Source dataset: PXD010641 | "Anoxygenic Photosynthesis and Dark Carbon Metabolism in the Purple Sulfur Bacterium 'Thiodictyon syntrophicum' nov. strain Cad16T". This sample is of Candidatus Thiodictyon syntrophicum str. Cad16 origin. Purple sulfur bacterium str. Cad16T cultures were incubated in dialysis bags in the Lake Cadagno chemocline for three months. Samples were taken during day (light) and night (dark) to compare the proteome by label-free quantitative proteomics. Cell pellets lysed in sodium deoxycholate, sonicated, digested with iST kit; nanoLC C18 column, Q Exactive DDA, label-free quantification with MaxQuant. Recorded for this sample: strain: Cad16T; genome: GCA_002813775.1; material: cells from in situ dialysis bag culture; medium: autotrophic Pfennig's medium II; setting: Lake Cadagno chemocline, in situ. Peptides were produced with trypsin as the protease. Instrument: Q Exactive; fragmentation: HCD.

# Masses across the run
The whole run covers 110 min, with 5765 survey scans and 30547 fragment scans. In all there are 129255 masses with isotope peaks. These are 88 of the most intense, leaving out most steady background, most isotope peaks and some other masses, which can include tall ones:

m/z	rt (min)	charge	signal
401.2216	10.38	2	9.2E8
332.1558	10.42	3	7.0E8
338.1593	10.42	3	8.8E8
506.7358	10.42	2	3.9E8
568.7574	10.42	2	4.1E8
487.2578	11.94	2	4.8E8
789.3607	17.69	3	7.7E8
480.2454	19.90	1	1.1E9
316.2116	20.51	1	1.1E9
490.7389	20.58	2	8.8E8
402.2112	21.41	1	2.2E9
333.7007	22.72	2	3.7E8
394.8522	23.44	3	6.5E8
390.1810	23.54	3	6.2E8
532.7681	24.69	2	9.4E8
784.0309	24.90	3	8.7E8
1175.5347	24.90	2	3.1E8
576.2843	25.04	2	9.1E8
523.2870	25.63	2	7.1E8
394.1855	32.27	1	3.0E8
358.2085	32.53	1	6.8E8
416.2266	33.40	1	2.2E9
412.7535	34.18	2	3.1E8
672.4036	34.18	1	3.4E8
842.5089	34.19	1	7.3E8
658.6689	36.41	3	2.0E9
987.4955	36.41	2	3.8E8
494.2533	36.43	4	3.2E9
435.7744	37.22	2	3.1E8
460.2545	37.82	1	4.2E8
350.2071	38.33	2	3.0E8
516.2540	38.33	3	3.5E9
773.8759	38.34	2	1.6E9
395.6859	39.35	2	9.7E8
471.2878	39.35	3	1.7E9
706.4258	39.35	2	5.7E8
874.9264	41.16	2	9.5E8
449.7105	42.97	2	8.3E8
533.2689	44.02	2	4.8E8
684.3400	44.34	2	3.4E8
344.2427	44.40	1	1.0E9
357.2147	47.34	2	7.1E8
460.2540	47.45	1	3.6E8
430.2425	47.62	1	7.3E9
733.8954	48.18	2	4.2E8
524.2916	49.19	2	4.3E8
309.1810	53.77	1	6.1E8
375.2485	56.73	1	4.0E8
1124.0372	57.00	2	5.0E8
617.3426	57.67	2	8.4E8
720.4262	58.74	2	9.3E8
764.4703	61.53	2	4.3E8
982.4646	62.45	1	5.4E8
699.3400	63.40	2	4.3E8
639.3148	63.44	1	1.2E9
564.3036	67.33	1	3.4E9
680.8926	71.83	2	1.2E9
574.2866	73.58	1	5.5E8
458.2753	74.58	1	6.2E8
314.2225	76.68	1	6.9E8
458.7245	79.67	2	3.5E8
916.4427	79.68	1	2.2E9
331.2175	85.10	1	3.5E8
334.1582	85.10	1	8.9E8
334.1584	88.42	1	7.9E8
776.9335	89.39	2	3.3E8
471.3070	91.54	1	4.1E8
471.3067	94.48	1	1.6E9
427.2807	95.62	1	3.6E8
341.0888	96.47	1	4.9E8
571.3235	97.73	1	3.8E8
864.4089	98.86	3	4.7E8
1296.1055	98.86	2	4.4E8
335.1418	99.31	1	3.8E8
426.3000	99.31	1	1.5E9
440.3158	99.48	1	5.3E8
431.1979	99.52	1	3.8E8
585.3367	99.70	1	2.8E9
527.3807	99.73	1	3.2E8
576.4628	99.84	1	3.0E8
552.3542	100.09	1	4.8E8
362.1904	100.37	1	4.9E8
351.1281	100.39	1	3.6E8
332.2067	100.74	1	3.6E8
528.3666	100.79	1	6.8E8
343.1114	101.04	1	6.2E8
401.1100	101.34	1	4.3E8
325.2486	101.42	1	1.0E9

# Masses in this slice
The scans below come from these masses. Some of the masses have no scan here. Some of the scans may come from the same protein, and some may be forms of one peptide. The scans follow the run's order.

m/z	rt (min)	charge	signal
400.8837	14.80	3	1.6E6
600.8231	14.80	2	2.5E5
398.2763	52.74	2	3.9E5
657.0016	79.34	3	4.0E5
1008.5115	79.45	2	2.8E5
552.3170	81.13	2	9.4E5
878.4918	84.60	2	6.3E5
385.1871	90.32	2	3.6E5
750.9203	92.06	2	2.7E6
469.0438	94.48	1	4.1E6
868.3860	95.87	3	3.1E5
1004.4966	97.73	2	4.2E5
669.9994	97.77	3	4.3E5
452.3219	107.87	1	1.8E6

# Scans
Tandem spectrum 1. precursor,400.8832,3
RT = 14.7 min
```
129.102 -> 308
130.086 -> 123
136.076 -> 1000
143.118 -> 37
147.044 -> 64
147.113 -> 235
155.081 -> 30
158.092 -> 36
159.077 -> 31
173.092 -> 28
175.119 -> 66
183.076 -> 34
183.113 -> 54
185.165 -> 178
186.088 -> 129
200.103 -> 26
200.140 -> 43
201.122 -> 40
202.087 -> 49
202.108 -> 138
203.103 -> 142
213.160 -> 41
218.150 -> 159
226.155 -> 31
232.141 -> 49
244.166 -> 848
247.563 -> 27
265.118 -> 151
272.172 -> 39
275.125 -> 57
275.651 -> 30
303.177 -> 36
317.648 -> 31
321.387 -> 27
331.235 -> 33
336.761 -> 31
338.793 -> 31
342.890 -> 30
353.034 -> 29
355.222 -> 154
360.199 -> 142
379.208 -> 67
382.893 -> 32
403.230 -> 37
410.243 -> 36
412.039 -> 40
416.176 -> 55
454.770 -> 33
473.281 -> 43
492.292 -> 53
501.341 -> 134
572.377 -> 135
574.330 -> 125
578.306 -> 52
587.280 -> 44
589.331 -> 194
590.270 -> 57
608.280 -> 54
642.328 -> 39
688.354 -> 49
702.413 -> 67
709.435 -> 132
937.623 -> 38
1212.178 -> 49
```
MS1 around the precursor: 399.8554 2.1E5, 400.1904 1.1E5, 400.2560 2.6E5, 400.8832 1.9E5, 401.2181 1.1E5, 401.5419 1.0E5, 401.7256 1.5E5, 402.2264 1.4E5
Leading candidate: YEAQHAAVIAK
Posterior probability: 99%
From: Nitrogenase protein alpha chain (THSYN_08880, A0A2K8U650, Candidatus Thiodictyon)
Fragment annotation: {"imm. Y": 136.076, "y1-H2O+": 129.102, "y1+": 147.113, "y2+": 218.150, "y7++": 355.222, "a2+": 265.118, "y6+": 572.377, "y5+": 501.341, "y7+": 709.435, "y1-NH3+": 130.086, "int(HAAV)": 379.208, "y2-H2O+": 200.140, "y2-NH3+": 201.122, "y3+": 331.235, "y9++": 454.770}

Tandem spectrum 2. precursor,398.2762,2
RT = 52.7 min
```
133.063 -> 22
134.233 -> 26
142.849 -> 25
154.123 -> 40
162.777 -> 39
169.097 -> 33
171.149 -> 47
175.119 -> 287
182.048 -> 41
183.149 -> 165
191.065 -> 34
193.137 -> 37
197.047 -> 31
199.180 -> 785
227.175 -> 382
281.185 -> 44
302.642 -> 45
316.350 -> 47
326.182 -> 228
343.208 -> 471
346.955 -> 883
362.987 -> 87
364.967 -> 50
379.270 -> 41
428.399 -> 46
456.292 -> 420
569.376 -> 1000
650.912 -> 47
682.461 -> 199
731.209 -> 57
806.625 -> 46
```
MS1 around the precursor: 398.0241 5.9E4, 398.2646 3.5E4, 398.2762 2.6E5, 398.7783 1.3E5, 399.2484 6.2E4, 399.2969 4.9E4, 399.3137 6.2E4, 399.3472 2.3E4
Leading candidate: LLILPAR
Posterior probability: 95%
From: Uncharacterized protein (THSYN_09850, A0A2K8U6N9, Candidatus Thiodictyon)
Fragment annotation: {"y5+": 569.376, "a2+": 199.180, "y3+": 343.208, "y4+": 456.292, "b2+": 227.175, "y1+": 175.119, "y3-NH3+": 326.182, "y6+": 682.461, "int(PA)": 169.097}

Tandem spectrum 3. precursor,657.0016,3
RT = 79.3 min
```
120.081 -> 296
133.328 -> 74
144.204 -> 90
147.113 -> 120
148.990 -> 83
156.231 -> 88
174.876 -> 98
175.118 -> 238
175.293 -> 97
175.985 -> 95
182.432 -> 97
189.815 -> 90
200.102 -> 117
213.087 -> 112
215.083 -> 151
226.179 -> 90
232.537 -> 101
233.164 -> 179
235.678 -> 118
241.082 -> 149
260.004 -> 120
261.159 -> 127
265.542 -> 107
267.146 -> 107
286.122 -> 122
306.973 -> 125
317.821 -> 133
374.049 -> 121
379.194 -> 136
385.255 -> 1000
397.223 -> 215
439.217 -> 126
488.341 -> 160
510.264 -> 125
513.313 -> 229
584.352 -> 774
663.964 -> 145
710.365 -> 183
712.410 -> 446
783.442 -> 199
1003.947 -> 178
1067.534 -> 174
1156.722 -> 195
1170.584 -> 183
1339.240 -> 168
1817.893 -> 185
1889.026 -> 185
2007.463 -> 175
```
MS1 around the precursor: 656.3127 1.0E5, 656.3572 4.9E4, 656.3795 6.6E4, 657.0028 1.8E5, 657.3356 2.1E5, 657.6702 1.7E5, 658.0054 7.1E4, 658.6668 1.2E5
Leading candidate: MTAPWLVEEEAQAQPLR
Posterior probability: 90%
From: Nitrogenase protein alpha chain (THSYN_08880, A0A2K8U650, Candidatus Thiodictyon)
Fragment annotation: {"y3+": 385.255, "y5+": 584.352, "y6+": 712.410, "y1+": 175.118, "y4+": 513.313, "int(PWL)": 397.223, "y7+": 783.442, "y10+": 1170.584, "b2-H2O+": 215.083, "b3-H2O+": 286.122}

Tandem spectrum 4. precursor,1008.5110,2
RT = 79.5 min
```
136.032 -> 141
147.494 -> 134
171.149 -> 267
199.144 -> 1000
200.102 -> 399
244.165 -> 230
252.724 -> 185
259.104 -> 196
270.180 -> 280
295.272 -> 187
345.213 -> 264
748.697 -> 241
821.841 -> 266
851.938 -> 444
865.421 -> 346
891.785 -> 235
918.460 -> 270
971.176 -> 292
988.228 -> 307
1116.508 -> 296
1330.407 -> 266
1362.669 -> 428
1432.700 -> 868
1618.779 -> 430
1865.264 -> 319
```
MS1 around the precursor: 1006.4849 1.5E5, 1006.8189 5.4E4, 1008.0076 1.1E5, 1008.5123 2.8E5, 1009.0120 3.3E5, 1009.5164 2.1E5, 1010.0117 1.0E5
Leading candidate: VVAQWAGDGTIAEMELTPK
Posterior probability: 90%
From: Nitrogenase protein alpha chain (THSYN_08880, A0A2K8U650, Candidatus Thiodictyon)
Fragment annotation: {"b2+": 199.144, "y14+": 1432.700, "y15+": 1618.779, "int(AQ)": 200.102, "b3+": 270.180, "y8+": 918.460, "a2+": 171.149, "y3+": 345.213, "y2+": 244.165}

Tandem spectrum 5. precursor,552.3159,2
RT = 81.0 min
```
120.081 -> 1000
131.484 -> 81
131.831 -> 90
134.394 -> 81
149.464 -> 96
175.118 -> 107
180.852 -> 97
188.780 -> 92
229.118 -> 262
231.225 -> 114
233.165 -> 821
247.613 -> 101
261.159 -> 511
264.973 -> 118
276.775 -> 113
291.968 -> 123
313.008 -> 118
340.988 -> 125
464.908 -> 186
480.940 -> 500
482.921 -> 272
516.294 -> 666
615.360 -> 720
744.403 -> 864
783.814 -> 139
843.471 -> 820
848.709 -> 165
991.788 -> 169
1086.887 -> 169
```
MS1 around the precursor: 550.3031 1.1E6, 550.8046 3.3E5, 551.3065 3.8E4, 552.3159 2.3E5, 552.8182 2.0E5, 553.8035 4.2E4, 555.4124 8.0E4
Leading candidate: FLVEVPFPR
Posterior probability: 99%
From: Uncharacterized protein (THSYN_09850, A0A2K8U6N9, Candidatus Thiodictyon)
Fragment annotation: {"imm. F": 120.081, "y6+": 744.403, "a2+": 233.165, "y7+": 843.471, "y5+": 615.360, "y4+": 516.294, "b2+": 261.159, "int(VE)": 229.118, "y1+": 175.118}

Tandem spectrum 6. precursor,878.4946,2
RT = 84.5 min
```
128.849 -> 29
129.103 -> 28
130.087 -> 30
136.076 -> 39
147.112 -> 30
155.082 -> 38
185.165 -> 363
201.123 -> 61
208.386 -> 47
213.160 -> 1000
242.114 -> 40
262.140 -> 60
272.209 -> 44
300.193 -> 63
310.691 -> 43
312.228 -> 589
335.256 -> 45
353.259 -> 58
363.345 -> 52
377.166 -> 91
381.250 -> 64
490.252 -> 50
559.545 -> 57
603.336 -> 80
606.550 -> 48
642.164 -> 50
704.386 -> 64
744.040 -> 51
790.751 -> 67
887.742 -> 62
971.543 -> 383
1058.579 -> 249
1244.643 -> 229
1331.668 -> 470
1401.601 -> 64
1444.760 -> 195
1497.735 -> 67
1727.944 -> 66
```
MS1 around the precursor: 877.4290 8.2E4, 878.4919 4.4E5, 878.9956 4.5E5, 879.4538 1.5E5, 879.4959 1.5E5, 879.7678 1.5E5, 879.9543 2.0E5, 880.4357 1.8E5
Leading candidate: VLVISGESPGLTLLDDK
Posterior probability: 99%
From: Uncharacterized protein (THSYN_09850, A0A2K8U6N9, Candidatus Thiodictyon)
Fragment annotation: {"b2+": 213.160, "b3+": 312.228, "y13+": 1331.668, "y9+": 971.543, "a2+": 185.165, "y10+": 1058.579, "y12+": 1244.643, "y14+": 1444.760, "y3+": 377.166, "y5+": 603.336, "y6+": 704.386, "int(VIS)": 300.193, "int(IS)": 201.123, "y2+": 262.140, "y4+": 490.252, "int(SPG)": 242.114, "int(PG)": 155.082, "y1-NH3+": 130.087, "y1+": 147.112, "y1-H2O+": 129.103}

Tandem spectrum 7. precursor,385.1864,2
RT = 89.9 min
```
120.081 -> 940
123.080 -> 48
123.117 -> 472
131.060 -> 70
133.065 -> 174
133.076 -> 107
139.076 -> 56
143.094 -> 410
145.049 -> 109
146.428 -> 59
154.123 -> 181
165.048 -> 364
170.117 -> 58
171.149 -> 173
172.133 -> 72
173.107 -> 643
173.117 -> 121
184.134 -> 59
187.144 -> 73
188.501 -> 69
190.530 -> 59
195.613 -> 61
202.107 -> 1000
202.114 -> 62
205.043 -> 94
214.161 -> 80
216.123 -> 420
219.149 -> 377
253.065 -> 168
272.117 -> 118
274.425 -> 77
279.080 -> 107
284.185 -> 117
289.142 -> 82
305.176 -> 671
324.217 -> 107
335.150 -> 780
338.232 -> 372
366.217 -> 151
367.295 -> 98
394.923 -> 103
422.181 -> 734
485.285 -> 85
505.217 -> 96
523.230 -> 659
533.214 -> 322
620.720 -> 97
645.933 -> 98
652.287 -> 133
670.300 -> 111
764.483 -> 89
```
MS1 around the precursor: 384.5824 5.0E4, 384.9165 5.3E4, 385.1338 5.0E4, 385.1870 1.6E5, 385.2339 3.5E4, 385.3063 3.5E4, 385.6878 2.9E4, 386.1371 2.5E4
Leading candidate: not identified

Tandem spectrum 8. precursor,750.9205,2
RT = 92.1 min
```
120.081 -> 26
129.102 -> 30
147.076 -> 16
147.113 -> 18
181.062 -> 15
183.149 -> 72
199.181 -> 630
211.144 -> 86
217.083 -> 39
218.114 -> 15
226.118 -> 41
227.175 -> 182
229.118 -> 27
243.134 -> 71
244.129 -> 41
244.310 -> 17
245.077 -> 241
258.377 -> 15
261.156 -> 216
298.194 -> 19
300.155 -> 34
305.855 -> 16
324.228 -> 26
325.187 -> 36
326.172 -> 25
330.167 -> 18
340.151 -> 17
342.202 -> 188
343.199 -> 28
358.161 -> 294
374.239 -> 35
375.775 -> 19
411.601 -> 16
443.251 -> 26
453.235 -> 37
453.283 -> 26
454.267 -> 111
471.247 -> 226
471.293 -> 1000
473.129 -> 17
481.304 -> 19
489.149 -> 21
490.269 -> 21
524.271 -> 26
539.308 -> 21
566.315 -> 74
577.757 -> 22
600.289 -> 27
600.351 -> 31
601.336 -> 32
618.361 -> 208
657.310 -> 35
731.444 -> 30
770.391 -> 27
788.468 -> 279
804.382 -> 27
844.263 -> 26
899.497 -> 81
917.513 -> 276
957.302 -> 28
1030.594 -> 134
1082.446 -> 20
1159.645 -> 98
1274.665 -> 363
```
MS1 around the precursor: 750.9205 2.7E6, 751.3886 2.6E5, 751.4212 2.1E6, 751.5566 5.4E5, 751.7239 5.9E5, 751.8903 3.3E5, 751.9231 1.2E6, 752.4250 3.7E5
Leading candidate: LIDEIEGLFPLNK
Posterior probability: 99%
From: Nitrogenase protein alpha chain (THSYN_08880, A0A2K8U650, Candidatus Thiodictyon)
Fragment annotation: {"y4+": 471.293, "a2+": 199.181, "y11+": 1274.665, "int(IDE)": 358.161, "y7+": 788.468, "y8+": 917.513, "int(DE)": 245.077, "b4+": 471.247, "y2+": 261.156, "y5+": 618.361, "b3+": 342.202, "b2+": 227.175, "y9+": 1030.594, "y4-NH3+": 454.267, "y10+": 1159.645, "int(PL)": 211.144, "y8-H2O+": 899.497, "b5-H2O+": 566.315, "int(PL-CO)": 183.149, "int(EI)": 243.134, "y2-NH3+": 244.129, "int(DE-CO)": 217.083, "b4-H2O+": 453.235, "int(PLN)": 325.187, "y3+": 374.239, "int(IEG)": 300.155, "y5-NH3+": 601.336, "y6+": 731.444, "y1-H2O+": 129.102, "int(ID)": 229.118, "b7+": 770.391, "imm. F": 120.081, "y4-H2O+": 453.283, "a4+": 443.251, "y1+": 147.113, "int(IDE-H2O)": 340.151}

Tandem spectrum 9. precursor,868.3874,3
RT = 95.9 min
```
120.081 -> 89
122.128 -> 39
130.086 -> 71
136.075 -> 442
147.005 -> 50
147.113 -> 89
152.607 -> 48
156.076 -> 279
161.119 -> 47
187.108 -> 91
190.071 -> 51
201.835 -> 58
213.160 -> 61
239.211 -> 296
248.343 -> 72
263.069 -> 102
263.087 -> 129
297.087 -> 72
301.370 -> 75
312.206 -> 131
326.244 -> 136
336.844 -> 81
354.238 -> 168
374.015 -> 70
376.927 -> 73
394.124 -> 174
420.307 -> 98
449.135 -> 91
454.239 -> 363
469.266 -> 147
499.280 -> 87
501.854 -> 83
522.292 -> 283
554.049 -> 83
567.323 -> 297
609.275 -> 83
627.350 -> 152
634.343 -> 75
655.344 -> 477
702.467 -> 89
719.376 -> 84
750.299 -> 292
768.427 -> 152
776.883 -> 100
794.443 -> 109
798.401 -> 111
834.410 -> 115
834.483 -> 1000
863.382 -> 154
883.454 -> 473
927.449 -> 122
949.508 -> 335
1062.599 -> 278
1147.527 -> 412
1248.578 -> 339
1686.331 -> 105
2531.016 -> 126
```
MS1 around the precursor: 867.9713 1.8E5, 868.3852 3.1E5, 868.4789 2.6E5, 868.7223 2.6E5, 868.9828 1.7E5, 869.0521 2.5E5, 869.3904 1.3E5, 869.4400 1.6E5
Leading candidate: DM[+15.9949]ADSTLLYDDVTGYEFEEFVK
Posterior probability: 90%
From: Nitrogenase protein alpha chain (THSYN_08880, A0A2K8U650, Candidatus Thiodictyon)
Fragment annotation: {"imm. Y": 136.075, "y9+": 1147.527, "y10+": 1248.578, "b7+": 750.299, "y4+": 522.292, "int(YDD)": 394.124, "b8+": 863.382, "y7+": 927.449, "y6+": 798.401, "b2+": 263.069, "b4+": 449.135, "y1+": 147.113, "imm. F": 120.081, "y1-NH3+": 130.086}

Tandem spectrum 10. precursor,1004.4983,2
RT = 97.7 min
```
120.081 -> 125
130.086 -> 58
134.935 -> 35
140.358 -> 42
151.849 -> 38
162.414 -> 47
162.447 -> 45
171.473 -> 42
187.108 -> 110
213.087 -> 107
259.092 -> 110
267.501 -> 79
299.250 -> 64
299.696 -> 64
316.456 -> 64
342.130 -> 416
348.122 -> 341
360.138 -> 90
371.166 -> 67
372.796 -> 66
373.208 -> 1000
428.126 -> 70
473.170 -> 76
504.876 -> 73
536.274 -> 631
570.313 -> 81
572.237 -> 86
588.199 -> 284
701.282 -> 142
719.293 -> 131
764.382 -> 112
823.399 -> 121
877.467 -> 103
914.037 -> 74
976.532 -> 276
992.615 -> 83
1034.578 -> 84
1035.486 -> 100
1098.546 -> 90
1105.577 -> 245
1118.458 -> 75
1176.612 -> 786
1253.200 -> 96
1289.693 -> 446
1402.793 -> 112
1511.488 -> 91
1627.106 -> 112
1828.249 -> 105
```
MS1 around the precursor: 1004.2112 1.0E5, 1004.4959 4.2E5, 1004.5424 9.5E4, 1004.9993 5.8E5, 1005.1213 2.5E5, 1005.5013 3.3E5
Leading candidate: EETMDLIAEVLEVYPEK
Posterior probability: 99%
From: Nitrogenase protein alpha chain (THSYN_08880, A0A2K8U650, Candidatus Thiodictyon)
Fragment annotation: {"y3+": 373.208, "y10+": 1176.612, "y4+": 536.274, "y11+": 1289.693, "b3-H2O+": 342.130, "int(TMD)": 348.122, "b5-H2O+": 588.199, "y8+": 976.532, "y9+": 1105.577, "b6-H2O+": 701.282, "b6+": 719.293, "y12+": 1402.793, "y6+": 764.382, "b2+": 259.092, "y7+": 877.467, "b3+": 360.138, "b4-H2O+": 473.170, "y1-NH3+": 130.086}

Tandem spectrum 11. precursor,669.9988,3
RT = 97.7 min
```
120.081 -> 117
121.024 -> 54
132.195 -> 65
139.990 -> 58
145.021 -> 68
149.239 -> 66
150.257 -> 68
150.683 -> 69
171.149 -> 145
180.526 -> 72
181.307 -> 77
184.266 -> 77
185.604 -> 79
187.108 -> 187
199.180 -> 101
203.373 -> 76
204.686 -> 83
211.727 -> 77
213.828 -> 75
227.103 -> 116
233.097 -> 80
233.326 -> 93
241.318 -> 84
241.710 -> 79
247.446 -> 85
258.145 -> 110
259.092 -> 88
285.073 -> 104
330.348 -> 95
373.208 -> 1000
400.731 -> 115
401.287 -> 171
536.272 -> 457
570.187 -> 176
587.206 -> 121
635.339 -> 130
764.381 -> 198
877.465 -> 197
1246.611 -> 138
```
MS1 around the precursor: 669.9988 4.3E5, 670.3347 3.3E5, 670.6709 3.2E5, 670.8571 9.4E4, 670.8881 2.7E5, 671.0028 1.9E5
Same neutral mass as scan 10, in a different charge state and at about the same time. The peaks in common include scan 10's b2+, y3+, y4+, y6+ and y7+.
Leading candidate: EETMDLIAEVLEVYPEK
Posterior probability: 90%
From: Nitrogenase protein alpha chain (THSYN_08880, A0A2K8U650, Candidatus Thiodictyon)
Fragment annotation: {"y3+": 373.208, "y4+": 536.272, "y6+": 764.381, "y7+": 877.465, "y3++": 187.108, "y5+": 635.339, "int(PE)": 227.103, "y2-H2O+": 258.145, "b2+": 259.092, "int(TM)": 233.097}

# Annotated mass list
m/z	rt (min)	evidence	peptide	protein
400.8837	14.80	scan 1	YEAQHAAVIAK	Nitrogenase protein alpha chain (A0A2K8U650)
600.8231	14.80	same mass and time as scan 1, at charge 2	YEAQHAAVIAK	Nitrogenase protein alpha chain (A0A2K8U650)
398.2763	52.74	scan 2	LLILPAR	Uncharacterized protein (A0A2K8U6N9)
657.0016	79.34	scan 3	MTAPWLVEEEAQAQPLR	Nitrogenase protein alpha chain (A0A2K8U650)
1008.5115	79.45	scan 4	VVAQWAGDGTIAEMELTPK	Nitrogenase protein alpha chain (A0A2K8U650)
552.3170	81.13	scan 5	FLVEVPFPR	Uncharacterized protein (A0A2K8U6N9)
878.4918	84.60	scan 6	VLVISGESPGLTLLDDK	Uncharacterized protein (A0A2K8U6N9)
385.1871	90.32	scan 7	no label	-
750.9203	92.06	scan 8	LIDEIEGLFPLNK	Nitrogenase protein alpha chain (A0A2K8U650)
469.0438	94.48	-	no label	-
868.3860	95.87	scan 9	DM[+15.9949]ADSTLLYDDVTGYEFEEFVK	Nitrogenase protein alpha chain (A0A2K8U650)
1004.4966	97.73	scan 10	EETMDLIAEVLEVYPEK	Nitrogenase protein alpha chain (A0A2K8U650)
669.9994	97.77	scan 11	EETMDLIAEVLEVYPEK	Nitrogenase protein alpha chain (A0A2K8U650)
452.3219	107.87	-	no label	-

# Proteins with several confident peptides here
- Scans 1, 3, 4, 8, 9, 10 and 11: 6 peptides of Nitrogenase protein alpha chain (THSYN_08880, A0A2K8U650, Candidatus Thiodictyon). These scans cover residues 7-23, 134-146, 249-267, 331-341, 393-414 and 475-491 of its 494 residues.
- Scans 2, 5 and 6: 3 peptides of Uncharacterized protein (THSYN_09850, A0A2K8U6N9, Candidatus Thiodictyon). These scans cover residues 54-62, 92-98 and 249-265 of its 382 residues.